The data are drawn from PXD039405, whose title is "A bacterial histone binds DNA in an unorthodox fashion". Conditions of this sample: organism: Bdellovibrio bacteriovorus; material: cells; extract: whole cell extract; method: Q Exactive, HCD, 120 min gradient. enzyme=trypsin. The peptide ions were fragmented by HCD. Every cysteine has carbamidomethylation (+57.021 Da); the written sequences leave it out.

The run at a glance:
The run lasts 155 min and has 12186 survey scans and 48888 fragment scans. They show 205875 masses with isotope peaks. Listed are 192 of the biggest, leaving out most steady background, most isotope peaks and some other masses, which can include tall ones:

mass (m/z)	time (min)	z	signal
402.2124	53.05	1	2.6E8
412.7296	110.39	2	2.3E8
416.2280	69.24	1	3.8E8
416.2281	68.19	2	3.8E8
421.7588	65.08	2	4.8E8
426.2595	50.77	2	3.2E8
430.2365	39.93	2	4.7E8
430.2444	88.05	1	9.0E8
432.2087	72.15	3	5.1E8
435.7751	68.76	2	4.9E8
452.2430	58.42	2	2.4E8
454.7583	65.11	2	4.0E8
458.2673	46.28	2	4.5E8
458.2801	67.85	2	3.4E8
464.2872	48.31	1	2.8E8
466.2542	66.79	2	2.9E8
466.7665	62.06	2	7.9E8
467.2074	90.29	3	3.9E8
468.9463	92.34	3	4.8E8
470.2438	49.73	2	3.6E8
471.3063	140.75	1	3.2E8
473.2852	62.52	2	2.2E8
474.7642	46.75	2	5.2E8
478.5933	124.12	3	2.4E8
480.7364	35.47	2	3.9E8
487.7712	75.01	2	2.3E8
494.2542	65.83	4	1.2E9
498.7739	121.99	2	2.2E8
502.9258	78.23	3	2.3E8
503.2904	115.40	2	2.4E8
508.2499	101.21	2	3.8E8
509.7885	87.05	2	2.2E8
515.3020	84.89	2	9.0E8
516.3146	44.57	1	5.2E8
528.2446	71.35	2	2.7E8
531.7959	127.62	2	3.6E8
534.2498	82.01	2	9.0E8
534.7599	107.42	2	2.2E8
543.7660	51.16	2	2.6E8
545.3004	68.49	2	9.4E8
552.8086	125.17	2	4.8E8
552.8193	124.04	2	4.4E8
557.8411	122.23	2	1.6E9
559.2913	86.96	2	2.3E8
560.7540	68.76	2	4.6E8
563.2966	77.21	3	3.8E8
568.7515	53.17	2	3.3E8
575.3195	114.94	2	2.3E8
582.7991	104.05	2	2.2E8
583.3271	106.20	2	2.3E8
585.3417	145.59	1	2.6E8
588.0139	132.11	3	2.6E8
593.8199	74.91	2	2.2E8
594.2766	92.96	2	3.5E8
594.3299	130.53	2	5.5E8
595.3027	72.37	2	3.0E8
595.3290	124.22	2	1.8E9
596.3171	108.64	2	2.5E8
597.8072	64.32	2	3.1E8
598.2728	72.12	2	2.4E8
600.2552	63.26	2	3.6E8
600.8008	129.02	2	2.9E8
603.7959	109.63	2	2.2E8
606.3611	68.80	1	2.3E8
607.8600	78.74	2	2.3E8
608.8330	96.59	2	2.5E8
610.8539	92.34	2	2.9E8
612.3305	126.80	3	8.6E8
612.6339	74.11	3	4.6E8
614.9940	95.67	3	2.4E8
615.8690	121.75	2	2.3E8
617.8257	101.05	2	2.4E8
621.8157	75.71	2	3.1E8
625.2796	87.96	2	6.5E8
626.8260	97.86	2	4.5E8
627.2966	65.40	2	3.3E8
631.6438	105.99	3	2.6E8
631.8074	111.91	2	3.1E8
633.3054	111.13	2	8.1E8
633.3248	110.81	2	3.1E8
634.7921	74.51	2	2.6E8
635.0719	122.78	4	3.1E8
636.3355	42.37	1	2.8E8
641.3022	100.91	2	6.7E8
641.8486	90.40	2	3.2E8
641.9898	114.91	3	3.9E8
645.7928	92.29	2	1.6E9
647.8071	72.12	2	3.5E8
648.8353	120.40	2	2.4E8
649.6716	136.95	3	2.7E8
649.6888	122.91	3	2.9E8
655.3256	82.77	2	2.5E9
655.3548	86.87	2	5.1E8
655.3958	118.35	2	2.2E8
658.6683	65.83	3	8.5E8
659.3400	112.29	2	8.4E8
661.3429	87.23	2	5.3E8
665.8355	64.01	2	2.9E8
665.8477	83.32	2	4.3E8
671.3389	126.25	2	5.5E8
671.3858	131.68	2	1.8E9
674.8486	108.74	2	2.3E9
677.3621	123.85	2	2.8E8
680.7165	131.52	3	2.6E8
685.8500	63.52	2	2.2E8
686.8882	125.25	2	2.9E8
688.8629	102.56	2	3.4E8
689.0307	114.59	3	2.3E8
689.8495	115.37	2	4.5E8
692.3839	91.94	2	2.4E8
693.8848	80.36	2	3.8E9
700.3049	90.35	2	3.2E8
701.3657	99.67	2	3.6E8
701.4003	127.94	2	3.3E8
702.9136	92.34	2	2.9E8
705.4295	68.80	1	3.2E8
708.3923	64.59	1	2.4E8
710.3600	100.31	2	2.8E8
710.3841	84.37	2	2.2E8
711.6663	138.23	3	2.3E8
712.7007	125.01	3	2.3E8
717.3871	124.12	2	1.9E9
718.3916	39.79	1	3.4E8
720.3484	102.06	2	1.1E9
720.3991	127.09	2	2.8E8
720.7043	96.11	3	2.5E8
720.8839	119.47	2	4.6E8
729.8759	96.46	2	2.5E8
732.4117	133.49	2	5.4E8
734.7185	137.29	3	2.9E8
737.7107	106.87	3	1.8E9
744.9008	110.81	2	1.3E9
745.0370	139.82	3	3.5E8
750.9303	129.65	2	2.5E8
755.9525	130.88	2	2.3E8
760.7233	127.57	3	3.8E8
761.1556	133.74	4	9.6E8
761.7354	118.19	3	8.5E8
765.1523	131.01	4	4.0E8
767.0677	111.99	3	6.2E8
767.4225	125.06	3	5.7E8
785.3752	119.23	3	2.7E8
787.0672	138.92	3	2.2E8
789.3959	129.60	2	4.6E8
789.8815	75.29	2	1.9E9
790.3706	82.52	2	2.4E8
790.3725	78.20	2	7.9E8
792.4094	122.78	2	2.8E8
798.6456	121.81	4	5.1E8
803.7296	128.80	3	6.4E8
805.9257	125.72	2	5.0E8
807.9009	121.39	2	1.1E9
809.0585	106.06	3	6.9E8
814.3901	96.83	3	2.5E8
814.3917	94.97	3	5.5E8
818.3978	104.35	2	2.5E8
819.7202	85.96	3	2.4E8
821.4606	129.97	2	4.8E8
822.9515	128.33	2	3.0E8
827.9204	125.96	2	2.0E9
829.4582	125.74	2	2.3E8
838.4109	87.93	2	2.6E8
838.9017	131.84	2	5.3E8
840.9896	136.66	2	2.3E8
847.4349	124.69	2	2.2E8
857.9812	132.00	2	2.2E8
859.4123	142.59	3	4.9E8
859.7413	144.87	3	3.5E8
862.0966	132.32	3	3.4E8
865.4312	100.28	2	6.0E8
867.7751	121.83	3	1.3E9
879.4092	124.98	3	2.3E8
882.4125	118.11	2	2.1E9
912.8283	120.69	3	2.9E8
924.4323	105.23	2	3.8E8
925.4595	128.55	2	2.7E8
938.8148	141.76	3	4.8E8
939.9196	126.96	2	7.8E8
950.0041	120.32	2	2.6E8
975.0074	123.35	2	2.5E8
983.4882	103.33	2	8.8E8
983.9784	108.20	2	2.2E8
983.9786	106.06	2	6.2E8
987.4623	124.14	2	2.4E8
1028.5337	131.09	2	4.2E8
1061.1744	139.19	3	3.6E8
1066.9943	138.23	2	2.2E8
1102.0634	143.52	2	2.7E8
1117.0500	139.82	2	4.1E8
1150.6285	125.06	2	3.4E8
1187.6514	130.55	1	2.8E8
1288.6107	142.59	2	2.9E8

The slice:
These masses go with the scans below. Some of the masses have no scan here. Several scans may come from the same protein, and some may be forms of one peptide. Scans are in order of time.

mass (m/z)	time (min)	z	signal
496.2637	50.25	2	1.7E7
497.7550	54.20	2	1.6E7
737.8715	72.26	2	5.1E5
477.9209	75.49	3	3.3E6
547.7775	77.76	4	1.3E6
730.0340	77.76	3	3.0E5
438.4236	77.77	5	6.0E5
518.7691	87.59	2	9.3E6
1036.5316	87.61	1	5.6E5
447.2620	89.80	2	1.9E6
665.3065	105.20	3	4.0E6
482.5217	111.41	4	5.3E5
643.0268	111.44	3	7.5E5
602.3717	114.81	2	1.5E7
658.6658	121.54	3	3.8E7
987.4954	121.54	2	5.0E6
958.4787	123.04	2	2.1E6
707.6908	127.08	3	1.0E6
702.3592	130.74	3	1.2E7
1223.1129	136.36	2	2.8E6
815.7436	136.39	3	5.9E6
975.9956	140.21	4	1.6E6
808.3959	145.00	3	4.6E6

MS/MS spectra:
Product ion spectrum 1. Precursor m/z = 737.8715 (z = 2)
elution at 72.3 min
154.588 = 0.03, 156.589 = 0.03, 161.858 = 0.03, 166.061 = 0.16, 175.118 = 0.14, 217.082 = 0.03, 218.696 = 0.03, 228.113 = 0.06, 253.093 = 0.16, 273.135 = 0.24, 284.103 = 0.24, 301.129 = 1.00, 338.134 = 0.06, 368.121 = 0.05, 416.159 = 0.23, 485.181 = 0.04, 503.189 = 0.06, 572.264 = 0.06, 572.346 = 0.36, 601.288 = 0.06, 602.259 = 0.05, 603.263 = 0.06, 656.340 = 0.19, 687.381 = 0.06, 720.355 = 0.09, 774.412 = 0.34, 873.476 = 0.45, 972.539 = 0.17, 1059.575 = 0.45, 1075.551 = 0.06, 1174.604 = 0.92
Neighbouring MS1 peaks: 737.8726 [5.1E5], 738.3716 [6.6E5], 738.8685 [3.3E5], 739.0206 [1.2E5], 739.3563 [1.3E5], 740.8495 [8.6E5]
Matched peaks:
  175.118 y1
  572.346 y5
  687.381 y6
  774.412 y7
  873.476 y8
  972.539 y9
  1059.575 y10
  1174.604 y11
  656.340 y12^2+
  301.129 b2
  416.159 b3
  503.189 b4
  602.259 b5
  601.288 b11^2+
  485.181 b4-18
  273.135 a2
  253.093 internal HD
Hits: {"YHDSVVSDLGQVR": "very high"}

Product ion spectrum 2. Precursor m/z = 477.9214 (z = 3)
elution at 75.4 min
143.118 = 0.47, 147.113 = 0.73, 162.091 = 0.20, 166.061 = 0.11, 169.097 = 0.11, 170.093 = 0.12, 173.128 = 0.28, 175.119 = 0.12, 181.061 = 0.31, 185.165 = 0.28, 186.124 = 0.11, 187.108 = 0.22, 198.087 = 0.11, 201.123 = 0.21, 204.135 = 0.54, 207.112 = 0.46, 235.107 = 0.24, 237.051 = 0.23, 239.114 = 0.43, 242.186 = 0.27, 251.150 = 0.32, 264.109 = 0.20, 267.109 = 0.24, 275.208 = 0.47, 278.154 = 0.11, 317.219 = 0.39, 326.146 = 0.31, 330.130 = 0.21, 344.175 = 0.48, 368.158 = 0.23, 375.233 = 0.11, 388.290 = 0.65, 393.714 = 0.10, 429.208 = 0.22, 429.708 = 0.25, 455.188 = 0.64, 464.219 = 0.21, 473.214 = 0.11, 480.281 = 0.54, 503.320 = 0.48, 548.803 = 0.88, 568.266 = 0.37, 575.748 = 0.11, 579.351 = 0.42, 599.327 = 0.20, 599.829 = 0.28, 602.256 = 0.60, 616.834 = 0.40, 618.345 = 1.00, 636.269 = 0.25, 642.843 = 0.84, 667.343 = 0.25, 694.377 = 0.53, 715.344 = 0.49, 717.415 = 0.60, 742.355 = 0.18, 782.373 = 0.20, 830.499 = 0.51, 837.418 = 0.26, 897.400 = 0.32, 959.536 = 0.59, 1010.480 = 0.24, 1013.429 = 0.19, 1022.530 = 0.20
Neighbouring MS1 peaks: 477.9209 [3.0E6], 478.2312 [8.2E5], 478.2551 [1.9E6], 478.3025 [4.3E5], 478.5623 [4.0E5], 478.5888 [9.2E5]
Matched peaks:
  147.113 y1
  275.208 y2
  388.290 y3
  503.320 y4
  618.345 y5
  717.415 y6
  830.499 y7
  959.536 y8
  548.803 y9^2+
  599.327 y10^2+
  642.843 y11^2+
  235.107 b2
  473.214 b4
  602.256 b5
  715.344 b6
  207.112 a2
  239.114 internal TH
  242.186 internal LK
  267.109 internal HE
  326.146 internal STH
  330.130 internal VDD
  368.158 internal THE
  455.188 internal STHE
  599.829 y10^2+ M+1
Hits: {"FSTHELVDDLKK": "very high"}

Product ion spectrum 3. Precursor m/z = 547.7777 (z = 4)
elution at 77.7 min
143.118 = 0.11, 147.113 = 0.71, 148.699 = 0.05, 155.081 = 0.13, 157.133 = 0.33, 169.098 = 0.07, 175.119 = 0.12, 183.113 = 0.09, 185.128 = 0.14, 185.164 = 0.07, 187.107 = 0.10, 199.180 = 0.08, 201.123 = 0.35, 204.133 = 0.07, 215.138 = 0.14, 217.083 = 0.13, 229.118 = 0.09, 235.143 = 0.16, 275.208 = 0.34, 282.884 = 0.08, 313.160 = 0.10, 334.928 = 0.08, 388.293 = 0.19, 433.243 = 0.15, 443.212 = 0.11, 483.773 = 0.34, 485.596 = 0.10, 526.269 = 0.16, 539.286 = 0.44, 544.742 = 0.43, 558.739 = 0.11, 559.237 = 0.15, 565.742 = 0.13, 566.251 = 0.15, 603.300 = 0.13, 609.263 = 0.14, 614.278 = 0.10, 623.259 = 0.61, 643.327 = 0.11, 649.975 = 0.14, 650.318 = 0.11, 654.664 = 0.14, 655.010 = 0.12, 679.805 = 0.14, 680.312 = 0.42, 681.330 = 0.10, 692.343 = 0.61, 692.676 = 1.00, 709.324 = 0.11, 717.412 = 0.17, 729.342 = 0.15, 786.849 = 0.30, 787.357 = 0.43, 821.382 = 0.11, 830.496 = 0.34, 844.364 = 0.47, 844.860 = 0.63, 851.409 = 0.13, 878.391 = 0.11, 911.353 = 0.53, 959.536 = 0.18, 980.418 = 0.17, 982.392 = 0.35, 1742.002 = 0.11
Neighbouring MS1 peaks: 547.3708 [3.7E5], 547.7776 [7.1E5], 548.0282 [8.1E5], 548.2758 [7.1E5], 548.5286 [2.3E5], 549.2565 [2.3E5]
Compared with scan 2, the neutral mass is about 756.34 Da heavier. Recurring here: scan 2's y1, y2, y3, y6, y7 and y8.
Matched peaks:
  147.113 y1
  275.208 y2
  388.293 y3
  717.412 y6
  830.496 y7
  959.536 y8
  692.343 y17^3+
  229.118 b2
  679.805 b11^2+
  681.330 b17^3+
  201.123 a2
  443.212 internal LVDD
  692.676 y17^3+ M+1
Hits: {"IDEENRFSTHELVDDLKK": "high"}

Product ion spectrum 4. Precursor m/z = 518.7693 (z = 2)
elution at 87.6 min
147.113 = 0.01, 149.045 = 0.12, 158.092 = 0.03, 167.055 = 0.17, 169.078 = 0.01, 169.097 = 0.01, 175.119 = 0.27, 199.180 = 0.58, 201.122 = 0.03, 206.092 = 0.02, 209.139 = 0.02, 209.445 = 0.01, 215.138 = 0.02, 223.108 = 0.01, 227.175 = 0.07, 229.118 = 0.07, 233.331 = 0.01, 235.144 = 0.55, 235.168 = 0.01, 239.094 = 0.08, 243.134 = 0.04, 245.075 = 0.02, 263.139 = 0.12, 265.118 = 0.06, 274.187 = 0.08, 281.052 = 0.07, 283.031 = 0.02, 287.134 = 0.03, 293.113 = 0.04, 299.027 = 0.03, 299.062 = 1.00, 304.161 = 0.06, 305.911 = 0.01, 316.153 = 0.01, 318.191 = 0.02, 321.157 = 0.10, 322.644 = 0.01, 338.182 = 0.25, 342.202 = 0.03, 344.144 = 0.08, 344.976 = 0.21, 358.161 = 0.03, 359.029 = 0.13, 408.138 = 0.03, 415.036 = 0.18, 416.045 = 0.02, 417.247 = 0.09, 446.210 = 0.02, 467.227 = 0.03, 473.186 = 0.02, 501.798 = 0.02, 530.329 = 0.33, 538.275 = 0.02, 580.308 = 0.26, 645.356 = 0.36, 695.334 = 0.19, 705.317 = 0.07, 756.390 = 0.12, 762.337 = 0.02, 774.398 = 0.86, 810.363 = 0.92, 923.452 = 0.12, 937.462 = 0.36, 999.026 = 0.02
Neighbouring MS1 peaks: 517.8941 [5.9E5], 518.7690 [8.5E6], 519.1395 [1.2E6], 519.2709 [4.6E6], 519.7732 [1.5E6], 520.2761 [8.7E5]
Matched peaks:
  175.119 y1
  338.182 y2
  467.227 y3
  580.308 y4
  695.334 y5
  810.363 y6
  923.452 y7
  227.175 b2
  342.202 b3
  158.092 y1-17
  321.157 y2-17
  199.180 a2
  344.144 internal IDD
  358.161 internal DLE
  473.186 internal DDLE
Hits: {"LIDDLEYR": "very high"}
Likely interfering peptide: VYEDLLER [z=2] - b2 263.139, y2 304.161, y3 417.247, y4 530.329, y5 645.356, y6 774.398, y7 937.462

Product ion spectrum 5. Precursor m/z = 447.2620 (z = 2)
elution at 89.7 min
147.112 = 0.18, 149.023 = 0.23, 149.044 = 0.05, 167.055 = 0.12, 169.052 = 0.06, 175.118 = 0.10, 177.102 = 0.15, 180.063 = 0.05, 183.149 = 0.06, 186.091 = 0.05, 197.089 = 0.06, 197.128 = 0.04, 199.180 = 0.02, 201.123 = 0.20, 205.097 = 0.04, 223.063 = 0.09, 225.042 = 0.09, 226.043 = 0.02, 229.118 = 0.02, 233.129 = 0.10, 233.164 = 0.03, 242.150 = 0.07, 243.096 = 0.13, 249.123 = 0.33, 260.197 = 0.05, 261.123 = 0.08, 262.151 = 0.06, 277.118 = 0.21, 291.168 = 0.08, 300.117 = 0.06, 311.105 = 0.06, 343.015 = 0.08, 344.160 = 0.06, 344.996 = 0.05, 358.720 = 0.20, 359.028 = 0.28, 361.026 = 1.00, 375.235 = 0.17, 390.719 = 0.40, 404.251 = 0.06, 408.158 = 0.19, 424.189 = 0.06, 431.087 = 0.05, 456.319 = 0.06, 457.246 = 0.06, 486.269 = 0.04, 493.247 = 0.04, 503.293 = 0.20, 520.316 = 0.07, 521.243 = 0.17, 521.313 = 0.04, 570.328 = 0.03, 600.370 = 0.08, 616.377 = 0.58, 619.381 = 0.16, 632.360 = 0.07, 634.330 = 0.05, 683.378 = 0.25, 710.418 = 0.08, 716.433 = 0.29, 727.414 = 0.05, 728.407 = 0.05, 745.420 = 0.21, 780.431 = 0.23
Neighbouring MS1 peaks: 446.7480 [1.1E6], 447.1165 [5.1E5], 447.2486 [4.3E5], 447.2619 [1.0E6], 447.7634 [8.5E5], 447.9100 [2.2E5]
Matched peaks:
  147.112 y1
  260.197 y2
  520.316 y4
  683.378 y5
  780.431 y6
  390.719 y6^2+
  521.243 b4
  634.330 b5
  456.319 y4-64
  503.293 y4-17
  619.381 y5-64
  716.433 y6-64
  358.720 y6-64^2+
  457.246 b4-64
  570.328 b5-64
  183.149 a2
  493.247 a4
Hits: {"LPYM(ox)LLK": "very high"}

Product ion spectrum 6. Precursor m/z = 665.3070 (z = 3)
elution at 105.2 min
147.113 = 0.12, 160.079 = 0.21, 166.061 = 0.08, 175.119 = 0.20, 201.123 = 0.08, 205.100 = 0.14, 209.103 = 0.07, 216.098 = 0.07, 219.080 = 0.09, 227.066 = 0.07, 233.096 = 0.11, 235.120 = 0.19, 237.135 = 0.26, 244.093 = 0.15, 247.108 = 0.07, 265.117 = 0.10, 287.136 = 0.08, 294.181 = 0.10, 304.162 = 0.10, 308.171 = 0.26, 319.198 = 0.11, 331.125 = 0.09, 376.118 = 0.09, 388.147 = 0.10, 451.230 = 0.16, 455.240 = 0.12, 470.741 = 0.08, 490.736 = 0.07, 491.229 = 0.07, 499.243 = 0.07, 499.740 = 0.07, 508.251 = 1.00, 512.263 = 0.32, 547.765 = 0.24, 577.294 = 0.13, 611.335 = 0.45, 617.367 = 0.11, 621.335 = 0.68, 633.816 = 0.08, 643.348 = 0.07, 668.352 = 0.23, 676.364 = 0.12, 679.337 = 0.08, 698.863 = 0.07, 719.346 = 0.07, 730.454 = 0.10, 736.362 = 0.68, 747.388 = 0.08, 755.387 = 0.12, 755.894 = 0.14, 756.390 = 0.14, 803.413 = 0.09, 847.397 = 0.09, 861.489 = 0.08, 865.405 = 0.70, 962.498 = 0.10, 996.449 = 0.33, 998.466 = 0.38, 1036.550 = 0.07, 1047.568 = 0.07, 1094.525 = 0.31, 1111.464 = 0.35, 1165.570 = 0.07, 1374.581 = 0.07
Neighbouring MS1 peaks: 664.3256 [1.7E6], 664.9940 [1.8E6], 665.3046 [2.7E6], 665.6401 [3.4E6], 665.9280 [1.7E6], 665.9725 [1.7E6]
Matched peaks:
  175.119 y1
  304.162 y2
  451.230 y3
  508.251 y4
  621.335 y5
  736.362 y6
  865.405 y7
  996.449 y8
  1111.464 y9
  237.135 b2
  308.171 b3
  455.240 b4
  512.263 b5
  611.335 b6
  668.352 b7
  755.387 b8
  998.466 b10
  499.740 b10^2+
  287.136 y2-17
  491.229 y4-17
  719.346 y6-17
  847.397 y7-18
  490.736 b10-18^2+
  209.103 internal HA
  216.098 internal SQ
  244.093 internal QD
  331.125 internal SQD
  376.118 internal DME
  388.147 internal GSQD
Hits: {"VHAFGVGSQDMEDIGFER": "very high"}

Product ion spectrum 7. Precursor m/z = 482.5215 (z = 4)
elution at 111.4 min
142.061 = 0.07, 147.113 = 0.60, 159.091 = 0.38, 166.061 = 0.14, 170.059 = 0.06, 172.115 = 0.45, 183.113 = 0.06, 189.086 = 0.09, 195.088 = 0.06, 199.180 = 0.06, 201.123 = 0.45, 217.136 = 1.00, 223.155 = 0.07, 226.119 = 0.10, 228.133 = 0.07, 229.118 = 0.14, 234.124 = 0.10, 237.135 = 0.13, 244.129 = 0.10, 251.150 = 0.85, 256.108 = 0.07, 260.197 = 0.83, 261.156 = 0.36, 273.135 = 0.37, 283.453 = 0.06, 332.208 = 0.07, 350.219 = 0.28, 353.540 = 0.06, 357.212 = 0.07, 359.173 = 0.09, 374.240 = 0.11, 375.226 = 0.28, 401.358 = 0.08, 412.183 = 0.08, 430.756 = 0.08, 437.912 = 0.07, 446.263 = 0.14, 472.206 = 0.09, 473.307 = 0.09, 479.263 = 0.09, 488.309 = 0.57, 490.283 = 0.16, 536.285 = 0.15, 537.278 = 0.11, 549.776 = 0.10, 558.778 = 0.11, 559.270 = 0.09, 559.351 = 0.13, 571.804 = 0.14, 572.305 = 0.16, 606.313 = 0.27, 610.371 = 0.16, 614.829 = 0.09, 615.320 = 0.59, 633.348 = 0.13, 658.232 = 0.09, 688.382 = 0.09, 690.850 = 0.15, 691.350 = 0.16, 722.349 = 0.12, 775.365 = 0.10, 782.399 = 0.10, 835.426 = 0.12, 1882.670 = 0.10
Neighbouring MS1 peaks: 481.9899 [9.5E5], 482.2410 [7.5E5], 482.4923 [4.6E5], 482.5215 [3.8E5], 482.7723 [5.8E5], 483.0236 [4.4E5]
Matched peaks:
  147.113 y1
  260.197 y2
  375.226 y3
  488.309 y4
  490.283 y9^2+
  251.150 b2
  350.219 b3
  479.263 b4
  536.285 b5
  722.349 b7
  835.426 b8
  571.804 b11^2+
  615.320 b12^2+
  357.212 y3-18
  332.208 b3-18
  606.313 b12-18^2+
  223.155 a2
  195.088 internal HG
  201.123 internal VE-28
  229.118 internal VE
  237.135 internal HV
  572.305 b11^2+ M+1
Hits: {"IHVEGADLLHGSPILDIK": "very high"}

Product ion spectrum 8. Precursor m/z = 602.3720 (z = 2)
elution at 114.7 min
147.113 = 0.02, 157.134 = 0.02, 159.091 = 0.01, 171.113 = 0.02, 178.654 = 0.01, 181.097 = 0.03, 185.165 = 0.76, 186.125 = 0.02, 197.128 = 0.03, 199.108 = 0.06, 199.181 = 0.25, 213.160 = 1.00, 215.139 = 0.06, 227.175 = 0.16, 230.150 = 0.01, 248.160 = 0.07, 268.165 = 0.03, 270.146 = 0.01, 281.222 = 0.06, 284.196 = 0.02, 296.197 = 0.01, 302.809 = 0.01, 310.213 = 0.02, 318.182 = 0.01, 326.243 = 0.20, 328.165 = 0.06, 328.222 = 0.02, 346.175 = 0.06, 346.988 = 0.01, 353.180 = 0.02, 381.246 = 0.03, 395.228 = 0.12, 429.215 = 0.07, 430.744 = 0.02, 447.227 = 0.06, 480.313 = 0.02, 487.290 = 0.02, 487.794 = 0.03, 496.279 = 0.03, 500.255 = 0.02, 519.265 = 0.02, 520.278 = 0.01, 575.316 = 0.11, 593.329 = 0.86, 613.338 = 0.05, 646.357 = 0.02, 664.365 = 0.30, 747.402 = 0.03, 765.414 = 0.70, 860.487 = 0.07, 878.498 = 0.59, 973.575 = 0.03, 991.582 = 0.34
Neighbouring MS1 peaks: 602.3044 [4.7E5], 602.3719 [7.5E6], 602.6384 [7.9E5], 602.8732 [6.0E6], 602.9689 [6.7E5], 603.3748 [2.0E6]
Matched peaks:
  147.113 y1
  248.160 y2
  395.228 y3
  496.279 y4
  593.329 y5
  664.365 y6
  765.414 y7
  878.498 y8
  991.582 y9
  213.160 b2
  326.243 b3
  230.150 y2-18
  575.316 y5-18
  646.357 y6-18
  747.402 y7-18
  860.487 y8-18
  430.744 y8-18^2+
  973.575 y9-18
  487.290 y9-18^2+
  185.165 a2
  171.113 internal PT-28
  181.097 internal PT-18
  197.128 internal LT-18
  199.108 internal PT
  199.181 internal LI-28
  215.139 internal LT
  227.175 internal LI
  270.146 internal TAP
  310.213 internal ILT-18
  328.165 internal PTF-18
  328.222 internal ILT
  346.175 internal PTF
  447.227 internal PTFT
Hits: {"VLILTAPTFTK": "very high"}

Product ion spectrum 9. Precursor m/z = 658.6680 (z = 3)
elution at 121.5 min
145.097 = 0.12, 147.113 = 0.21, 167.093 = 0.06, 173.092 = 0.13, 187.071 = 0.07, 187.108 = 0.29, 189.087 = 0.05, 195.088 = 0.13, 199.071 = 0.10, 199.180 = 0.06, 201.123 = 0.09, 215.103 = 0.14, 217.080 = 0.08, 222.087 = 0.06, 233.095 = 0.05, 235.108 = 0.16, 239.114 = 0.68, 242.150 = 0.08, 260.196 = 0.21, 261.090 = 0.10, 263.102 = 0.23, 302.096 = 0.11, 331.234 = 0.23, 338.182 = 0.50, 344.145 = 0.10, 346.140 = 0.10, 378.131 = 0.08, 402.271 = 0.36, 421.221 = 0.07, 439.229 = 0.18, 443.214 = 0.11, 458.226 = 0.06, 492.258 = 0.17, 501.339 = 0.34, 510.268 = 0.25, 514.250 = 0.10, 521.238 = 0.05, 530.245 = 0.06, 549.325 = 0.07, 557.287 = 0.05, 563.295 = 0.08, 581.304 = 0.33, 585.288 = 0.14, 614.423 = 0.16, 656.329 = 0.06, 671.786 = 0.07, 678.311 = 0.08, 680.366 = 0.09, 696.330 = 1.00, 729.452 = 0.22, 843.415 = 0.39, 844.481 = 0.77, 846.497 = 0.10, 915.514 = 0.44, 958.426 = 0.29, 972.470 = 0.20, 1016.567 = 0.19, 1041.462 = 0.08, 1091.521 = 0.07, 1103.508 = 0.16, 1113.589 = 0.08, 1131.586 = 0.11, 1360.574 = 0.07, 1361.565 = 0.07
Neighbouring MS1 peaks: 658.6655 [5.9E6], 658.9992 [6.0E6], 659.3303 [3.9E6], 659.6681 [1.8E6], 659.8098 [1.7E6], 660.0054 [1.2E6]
Matched peaks:
  147.113 y1
  260.196 y2
  331.234 y3
  402.271 y4
  501.339 y5
  614.423 y6
  729.452 y7
  844.481 y8
  915.514 y9
  1016.567 y10
  1131.586 y11
  239.114 b2
  338.182 b3
  439.229 b4
  510.268 b5
  581.304 b6
  696.330 b7
  958.426 b9
  530.245 b10^2+
  1360.574 b13
  1113.589 y11-18
  557.287 y11-18^2+
  421.221 b4-18
  492.258 b5-18
  563.295 b6-18
  1041.462 b10-18
  521.238 b10-18^2+
  671.786 b13-18^2+
  145.097 internal TA-28
  173.092 internal TA
  187.071 internal AD
  189.087 internal DT-28
  199.071 internal DT-18
  201.123 internal VT
  217.080 internal DT
  235.108 internal DF-28
  242.150 internal VAA
  263.102 internal DF
  302.096 internal ADD
  344.145 internal DDI
  378.131 internal DFD
  443.214 internal DDIV
  1361.565 b13 M+1
Hits: {"THVTAADFDTADDIVAALK": "very high"}

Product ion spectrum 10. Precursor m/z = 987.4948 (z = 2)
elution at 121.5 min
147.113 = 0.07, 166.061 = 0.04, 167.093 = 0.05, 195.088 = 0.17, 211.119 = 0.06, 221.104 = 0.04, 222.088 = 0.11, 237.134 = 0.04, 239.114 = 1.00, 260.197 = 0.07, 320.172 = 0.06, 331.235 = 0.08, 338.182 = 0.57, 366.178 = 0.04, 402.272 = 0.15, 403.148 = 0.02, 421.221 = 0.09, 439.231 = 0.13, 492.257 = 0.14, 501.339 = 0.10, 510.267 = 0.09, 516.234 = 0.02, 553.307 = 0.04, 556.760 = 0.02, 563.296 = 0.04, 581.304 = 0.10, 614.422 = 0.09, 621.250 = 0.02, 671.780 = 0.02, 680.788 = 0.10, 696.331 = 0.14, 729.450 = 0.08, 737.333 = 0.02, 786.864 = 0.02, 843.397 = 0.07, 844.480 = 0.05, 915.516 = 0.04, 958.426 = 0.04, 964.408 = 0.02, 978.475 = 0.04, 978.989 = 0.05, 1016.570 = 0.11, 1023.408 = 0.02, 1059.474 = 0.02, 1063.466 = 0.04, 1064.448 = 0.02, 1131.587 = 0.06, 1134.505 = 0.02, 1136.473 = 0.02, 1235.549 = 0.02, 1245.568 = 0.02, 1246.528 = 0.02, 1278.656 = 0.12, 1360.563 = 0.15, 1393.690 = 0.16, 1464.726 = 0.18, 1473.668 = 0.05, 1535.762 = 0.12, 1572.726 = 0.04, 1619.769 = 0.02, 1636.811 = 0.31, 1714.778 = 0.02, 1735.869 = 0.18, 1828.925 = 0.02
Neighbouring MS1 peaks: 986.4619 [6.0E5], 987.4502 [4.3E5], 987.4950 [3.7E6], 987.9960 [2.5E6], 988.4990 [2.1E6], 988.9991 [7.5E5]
Same neutral mass as scan 9, in a different charge state and at about the same time. Recurring here: scan 9's y4, y5, y6, y7, y8, y9, y10 and y11.
Matched peaks:
  147.113 y1
  260.197 y2
  331.235 y3
  402.272 y4
  501.339 y5
  614.422 y6
  729.450 y7
  844.480 y8
  915.516 y9
  1016.570 y10
  1131.587 y11
  1278.656 y12
  1393.690 y13
  1464.726 y14
  1535.762 y15
  1636.811 y16
  1735.869 y17
  239.114 b2
  338.182 b3
  439.231 b4
  510.267 b5
  581.304 b6
  696.331 b7
  843.397 b8
  958.426 b9
  1059.474 b10
  1360.563 b13
  680.788 b13^2+
  737.333 b14^2+
  1572.726 b15
  786.864 b15^2+
  1714.778 b17
  1619.769 y16-17
  221.104 b2-18
  320.172 b3-18
  421.221 b4-18
  492.257 b5-18
  563.296 b6-18
  556.760 b11-18^2+
  671.780 b13-18^2+
  211.119 a2
  553.307 a6
  978.989 parent-17^2+
  237.134 internal HV
  403.148 internal DTAD
Hits: {"THVTAADFDTADDIVAALK": "very high"}

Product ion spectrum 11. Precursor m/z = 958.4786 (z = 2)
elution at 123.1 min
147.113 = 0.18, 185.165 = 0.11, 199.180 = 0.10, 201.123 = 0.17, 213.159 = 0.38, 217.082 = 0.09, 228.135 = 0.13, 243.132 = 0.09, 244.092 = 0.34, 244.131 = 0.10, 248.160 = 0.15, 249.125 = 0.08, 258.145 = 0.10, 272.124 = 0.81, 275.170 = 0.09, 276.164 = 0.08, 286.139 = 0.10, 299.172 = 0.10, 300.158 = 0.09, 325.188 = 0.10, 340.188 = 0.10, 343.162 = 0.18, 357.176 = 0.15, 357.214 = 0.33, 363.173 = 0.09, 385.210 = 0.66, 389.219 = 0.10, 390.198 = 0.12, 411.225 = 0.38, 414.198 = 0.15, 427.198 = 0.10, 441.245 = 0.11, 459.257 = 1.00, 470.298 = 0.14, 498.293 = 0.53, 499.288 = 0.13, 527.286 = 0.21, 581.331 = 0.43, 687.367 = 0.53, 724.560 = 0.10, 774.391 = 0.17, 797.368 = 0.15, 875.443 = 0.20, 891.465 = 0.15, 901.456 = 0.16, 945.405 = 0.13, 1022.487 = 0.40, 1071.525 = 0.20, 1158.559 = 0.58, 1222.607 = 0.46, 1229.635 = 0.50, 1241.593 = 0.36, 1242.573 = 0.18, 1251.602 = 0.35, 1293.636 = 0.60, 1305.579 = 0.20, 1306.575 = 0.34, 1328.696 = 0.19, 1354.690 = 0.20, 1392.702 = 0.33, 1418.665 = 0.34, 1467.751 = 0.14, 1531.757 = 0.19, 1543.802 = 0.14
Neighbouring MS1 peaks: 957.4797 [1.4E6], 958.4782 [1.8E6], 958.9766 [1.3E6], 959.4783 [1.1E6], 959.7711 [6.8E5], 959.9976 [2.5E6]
Matched peaks:
  147.113 y1
  248.160 y2
  411.225 y3
  581.331 y5
  1071.525 y10
  1158.559 y11
  1305.579 y12
  1418.665 y13
  1531.757 y14
  272.124 b3
  385.210 b4
  498.293 b5
  1467.751 y14-64
  244.131 a3
  357.214 a4
  470.298 a5
  286.139 internal DGI
Hits: {"GDVILIM(ox)SNGGFDGIYTK": "very high"}

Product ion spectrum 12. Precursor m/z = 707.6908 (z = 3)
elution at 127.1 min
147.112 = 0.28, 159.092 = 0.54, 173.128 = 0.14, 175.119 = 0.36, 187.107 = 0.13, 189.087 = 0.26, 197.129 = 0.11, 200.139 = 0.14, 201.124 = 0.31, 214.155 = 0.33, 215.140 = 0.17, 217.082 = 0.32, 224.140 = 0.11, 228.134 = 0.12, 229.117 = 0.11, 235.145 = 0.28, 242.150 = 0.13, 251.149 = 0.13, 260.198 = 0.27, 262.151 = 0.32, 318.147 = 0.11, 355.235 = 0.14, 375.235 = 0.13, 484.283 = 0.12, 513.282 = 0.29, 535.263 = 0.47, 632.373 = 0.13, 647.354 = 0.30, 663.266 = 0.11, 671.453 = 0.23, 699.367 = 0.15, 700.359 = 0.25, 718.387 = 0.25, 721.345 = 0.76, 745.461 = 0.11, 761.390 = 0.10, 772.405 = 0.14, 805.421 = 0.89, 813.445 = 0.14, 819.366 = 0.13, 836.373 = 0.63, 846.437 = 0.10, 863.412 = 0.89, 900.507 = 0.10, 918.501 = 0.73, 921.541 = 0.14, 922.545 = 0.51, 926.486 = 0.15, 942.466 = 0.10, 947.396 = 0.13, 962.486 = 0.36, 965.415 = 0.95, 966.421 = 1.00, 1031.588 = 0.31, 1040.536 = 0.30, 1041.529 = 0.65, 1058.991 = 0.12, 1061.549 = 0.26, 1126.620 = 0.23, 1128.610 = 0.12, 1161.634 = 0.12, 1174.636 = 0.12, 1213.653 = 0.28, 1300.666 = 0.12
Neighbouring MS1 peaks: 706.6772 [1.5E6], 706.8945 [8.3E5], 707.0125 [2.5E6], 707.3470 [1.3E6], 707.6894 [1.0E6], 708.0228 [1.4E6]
Matched peaks:
  147.112 y1
  260.198 y2
  484.283 y4
  647.354 y5
  718.387 y6
  805.421 y7
  918.501 y8
  1031.588 y9
  217.082 b2
  663.266 b6
  819.366 b8
  900.507 y8-18
  1213.653 y11-18
  189.087 a2
  228.134 internal VGA
  318.147 internal M(ox)AV
Hits: {"SEEM(ox)AVVGAAEIISAYSHLK": "very high"}
Likely interfering peptide: QLLVVPFDEDLK [z=2] - b2 242.150, b3 355.235, y7 863.412, y8 962.486, y9 1061.549, y10 1174.636

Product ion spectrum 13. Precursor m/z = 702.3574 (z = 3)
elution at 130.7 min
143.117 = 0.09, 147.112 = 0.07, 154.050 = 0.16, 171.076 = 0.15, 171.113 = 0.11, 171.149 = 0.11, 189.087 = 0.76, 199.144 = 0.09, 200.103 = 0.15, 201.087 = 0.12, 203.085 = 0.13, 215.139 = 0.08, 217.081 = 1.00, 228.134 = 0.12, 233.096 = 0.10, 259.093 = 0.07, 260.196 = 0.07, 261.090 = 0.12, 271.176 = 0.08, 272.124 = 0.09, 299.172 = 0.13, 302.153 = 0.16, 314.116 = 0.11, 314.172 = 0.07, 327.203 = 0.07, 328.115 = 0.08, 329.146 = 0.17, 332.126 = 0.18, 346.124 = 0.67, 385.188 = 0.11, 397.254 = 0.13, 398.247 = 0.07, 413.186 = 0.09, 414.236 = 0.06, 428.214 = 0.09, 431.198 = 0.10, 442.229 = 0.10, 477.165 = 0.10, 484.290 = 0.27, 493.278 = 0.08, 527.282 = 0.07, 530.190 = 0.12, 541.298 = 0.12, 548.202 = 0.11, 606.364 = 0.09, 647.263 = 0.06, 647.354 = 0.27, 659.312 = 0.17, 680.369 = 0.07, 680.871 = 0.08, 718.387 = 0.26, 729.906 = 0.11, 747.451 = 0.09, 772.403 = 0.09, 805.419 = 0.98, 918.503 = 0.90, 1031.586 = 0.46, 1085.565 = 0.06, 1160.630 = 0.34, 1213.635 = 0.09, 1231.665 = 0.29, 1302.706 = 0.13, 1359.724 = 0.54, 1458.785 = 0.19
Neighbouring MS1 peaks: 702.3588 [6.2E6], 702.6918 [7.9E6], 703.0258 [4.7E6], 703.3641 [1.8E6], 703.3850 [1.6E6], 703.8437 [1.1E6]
Against scan 12, the neutral mass is about 16.00 Da lighter. Recurring here: scan 12's y1, y2, y4, y5, y6, y7, y8 and y9.
Matched peaks:
  147.112 y1
  260.196 y2
  397.254 y3
  484.290 y4
  647.354 y5
  718.387 y6
  805.419 y7
  918.503 y8
  1031.586 y9
  1160.630 y10
  1231.665 y11
  1302.706 y12
  1359.724 y13
  680.369 y13^2+
  1458.785 y14
  729.906 y14^2+
  217.081 b2
  346.124 b3
  477.165 b4
  548.202 b5
  328.115 b3-18
  530.190 b5-18
  189.087 a2
  143.117 internal AV-28
  171.113 internal AV
  171.149 internal VV-28
  199.144 internal VV
  200.103 internal GAA
  201.087 internal AE
  203.085 internal MA
  228.134 internal VGA
  233.096 internal EM-28
  259.093 internal EE
  261.090 internal EM
  272.124 internal AAE
  299.172 internal VGAA
  302.153 internal MAV
  314.116 internal EMA-18
  314.172 internal AEI
  327.203 internal AVVG
  329.146 internal GAAE
  332.126 internal EMA
  431.198 internal EMAV
  680.871 y13^2+ M+1
Hits: {"SEEMAVVGAAEIISAYSHLK": "very high"}

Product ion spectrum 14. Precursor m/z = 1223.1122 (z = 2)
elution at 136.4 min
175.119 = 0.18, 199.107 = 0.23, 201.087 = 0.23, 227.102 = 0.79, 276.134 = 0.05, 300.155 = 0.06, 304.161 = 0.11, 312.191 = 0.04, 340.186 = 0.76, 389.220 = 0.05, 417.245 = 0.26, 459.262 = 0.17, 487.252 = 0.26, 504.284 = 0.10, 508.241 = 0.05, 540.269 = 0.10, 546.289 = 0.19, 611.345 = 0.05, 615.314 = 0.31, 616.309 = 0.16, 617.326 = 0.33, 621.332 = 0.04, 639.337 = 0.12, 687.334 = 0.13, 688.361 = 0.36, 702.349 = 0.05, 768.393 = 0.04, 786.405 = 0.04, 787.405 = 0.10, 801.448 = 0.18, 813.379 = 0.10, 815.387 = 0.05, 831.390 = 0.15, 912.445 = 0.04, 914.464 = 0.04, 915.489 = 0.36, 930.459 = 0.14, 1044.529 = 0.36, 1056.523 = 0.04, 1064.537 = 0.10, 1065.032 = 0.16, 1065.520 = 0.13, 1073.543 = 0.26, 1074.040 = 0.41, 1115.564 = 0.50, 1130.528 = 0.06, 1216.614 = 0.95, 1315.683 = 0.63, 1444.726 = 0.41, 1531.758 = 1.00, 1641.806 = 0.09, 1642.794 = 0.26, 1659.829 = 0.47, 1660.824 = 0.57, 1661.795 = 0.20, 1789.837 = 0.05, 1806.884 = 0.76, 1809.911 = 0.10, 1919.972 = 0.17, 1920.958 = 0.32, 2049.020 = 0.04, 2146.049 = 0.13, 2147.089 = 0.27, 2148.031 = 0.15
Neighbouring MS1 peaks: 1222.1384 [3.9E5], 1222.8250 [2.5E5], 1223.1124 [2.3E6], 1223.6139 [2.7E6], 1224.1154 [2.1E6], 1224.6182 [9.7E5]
Matched peaks:
  175.119 y1
  304.161 y2
  417.245 y3
  546.289 y4
  617.326 y5
  688.361 y6
  801.448 y7
  915.489 y8
  1044.529 y9
  1115.564 y10
  1216.614 y11
  1315.683 y12
  1444.726 y13
  1531.758 y14
  1659.829 y15
  1806.884 y16
  1919.972 y17
  2049.020 y18
  2146.049 y19
  1073.543 y19^2+
  201.087 b2
  300.155 b3
  639.337 b6
  786.405 b7
  914.464 b8
  1130.528 b10
  1641.806 y15-18
  1642.794 y15-17
  1064.537 y19-18^2+
  1065.032 y19-17^2+
  508.241 b5-18
  621.332 b6-18
  768.393 b7-18
  199.107 internal PE-28
  227.102 internal PE
  276.134 internal FQ
  340.186 internal PEL
  389.220 internal LFQ
  487.252 internal PELF
  615.314 internal PELFQ
  702.349 internal PELFQS
  1074.040 y19^2+ M+1
  1660.824 y15 M+1
Hits: {"EAVPELFQSEVTAENLAAELER": "very high"}

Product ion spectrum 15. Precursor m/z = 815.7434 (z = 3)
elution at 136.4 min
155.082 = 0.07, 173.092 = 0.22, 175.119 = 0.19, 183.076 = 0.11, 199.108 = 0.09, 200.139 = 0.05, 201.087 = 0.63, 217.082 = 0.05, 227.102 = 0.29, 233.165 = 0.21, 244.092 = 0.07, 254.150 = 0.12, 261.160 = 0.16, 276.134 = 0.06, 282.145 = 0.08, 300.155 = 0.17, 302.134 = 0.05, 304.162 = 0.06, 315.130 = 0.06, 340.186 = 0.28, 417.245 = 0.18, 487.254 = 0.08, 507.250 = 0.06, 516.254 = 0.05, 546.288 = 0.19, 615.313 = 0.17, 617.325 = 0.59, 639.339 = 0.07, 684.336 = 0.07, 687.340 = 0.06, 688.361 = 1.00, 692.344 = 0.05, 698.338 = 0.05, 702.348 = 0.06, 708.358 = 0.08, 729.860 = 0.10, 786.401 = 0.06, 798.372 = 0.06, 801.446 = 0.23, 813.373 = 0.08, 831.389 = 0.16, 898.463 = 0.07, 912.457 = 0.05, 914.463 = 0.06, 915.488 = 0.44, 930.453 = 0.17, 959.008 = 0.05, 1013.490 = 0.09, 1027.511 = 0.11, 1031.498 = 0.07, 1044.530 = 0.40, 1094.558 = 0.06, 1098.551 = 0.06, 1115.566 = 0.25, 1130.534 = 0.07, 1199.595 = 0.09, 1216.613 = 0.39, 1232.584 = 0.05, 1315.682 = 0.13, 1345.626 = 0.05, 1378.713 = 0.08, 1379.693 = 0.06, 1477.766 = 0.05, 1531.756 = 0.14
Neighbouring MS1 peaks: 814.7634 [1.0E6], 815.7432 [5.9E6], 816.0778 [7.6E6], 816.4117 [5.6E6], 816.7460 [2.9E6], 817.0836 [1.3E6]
The same neutral mass as scan 14, in a different charge state and at about the same time. The peaks in common include that scan's y6, y7, y8, y9, y10, y11, y12 and y14.
Matched peaks:
  175.119 y1
  304.162 y2
  417.245 y3
  546.288 y4
  617.325 y5
  688.361 y6
  801.446 y7
  915.488 y8
  1044.530 y9
  1115.566 y10
  1216.613 y11
  1315.682 y12
  1531.756 y14
  201.087 b2
  300.155 b3
  639.339 b6
  786.401 b7
  914.463 b8
  1130.534 b10
  898.463 y8-17
  1027.511 y9-17
  1199.595 y11-17
  183.076 b2-18
  282.145 b3-18
  173.092 a2
  199.108 internal PE-28
  217.082 internal SE
  227.102 internal PE
  233.165 internal LF-28
  244.092 internal EN
  261.160 internal LF
  276.134 internal FQ
  302.134 internal TAE
  315.130 internal AEN
  340.186 internal PEL
  487.254 internal PELF
  615.313 internal PELFQ
  702.348 internal PELFQS
Hits: {"EAVPELFQSEVTAENLAAELER": "very high"}

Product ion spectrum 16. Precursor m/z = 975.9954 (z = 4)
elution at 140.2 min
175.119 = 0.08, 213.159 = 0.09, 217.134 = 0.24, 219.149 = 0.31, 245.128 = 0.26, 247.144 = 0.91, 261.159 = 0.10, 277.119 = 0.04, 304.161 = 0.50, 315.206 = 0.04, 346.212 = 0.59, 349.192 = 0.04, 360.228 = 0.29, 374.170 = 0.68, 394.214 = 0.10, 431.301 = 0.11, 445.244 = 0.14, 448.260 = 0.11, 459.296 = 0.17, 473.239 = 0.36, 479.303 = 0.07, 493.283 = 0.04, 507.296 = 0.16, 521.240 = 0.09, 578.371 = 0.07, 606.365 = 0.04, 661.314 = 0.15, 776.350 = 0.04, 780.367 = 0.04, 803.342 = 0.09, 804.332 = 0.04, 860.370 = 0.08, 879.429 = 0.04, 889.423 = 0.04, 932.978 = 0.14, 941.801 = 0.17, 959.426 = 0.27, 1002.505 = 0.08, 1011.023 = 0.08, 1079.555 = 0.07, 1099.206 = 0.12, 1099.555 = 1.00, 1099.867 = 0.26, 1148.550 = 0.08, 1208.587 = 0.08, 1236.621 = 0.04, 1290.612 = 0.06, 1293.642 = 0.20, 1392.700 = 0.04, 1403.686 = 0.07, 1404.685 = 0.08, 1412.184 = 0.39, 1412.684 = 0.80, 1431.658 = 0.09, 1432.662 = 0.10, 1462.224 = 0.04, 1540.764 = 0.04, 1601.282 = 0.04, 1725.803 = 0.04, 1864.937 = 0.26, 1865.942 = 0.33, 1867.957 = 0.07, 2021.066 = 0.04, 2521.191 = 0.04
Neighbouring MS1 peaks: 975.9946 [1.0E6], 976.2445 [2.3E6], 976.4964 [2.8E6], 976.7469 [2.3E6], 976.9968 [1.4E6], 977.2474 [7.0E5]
Matched peaks:
  175.119 y1
  304.161 y2
  661.314 y5
  776.350 y6
  889.423 y7
  1002.505 y8
  1099.555 y9
  1236.621 y10
  1293.642 y11
  1392.700 y12
  1864.937 y16
  932.978 y16^2+
  2021.066 y18
  1011.023 y18^2+
  1079.555 y19^2+
  1208.587 y21^2+
  1412.184 y24^2+
  941.801 y24^3+
  1099.206 y28^3+
  247.144 b2
  346.212 b3
  459.296 b4
  606.365 b5
  1403.686 y24-17^2+
  219.149 a2
  431.301 a4
  578.371 a5
  213.159 internal VL
  217.134 internal FP-28
  245.128 internal FP
  261.159 internal LF
  277.119 internal FE
  360.228 internal FVL
  374.170 internal PFE
  473.239 internal PFEV
  507.296 internal FVLF
  521.240 internal FPFE
  1412.684 y24^2+ M+1
  1865.942 y16 M+1
Hits: {"VFVLFPFEVPFYEEHGVPVEFVGHPLLDELDER": "very high"}

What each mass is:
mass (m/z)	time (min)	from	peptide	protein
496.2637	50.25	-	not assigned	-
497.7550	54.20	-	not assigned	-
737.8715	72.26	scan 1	YHDSVVSDLGQVR	lpxB
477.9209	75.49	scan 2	FSTHELVDDLKK	mpl
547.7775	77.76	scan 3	IDEENRFSTHELVDDLKK	mpl
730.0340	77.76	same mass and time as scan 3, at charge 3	IDEENRFSTHELVDDLKK	mpl
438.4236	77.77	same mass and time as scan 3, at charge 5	IDEENRFSTHELVDDLKK	mpl
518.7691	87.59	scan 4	LIDDLEYR	lpxB
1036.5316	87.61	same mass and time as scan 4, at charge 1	LIDDLEYR	lpxB
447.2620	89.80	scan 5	LPYM(ox)LLK	lpxB
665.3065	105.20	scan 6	VHAFGVGSQDMEDIGFER	lpxB
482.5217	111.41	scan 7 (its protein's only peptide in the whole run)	IHVEGADLLHGSPILDIK	TsaA-like domain-containing protein (Q6MMA5) (rests on one peptide)
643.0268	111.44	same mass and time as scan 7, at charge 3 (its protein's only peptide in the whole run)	IHVEGADLLHGSPILDIK	TsaA-like domain-containing protein (Q6MMA5) (rests on one peptide)
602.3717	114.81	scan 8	VLILTAPTFTK	lpxB
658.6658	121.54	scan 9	THVTAADFDTADDIVAALK	mpl
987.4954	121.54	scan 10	THVTAADFDTADDIVAALK	mpl
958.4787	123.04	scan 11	GDVILIM(ox)SNGGFDGIYTK	mpl
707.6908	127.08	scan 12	SEEM(ox)AVVGAAEIISAYSHLK	lpxB
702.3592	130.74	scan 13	SEEMAVVGAAEIISAYSHLK	lpxB
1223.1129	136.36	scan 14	EAVPELFQSEVTAENLAAELER	lpxB
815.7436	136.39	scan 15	EAVPELFQSEVTAENLAAELER	lpxB
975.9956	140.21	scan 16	VFVLFPFEVPFYEEHGVPVEFVGHPLLDELDER	lpxB
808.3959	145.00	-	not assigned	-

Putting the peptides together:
- Scans 1, 4, 5, 6, 8, 12, 13, 14, 15 and 16: 8 peptides of Lipid-A-disaccharide synthase (lpxB, Q6MMX5). These scans cover residues 31-48, 52-71, 138-178, 228-238, 250-256, 321-342 and 349-361 of its 382 residues.
- Scans 2, 3, 9, 10 and 11: 4 peptides of Mpl protein (mpl, Q6MLQ5). These scans cover residues 386-422 and 428-445 of its 451 residues.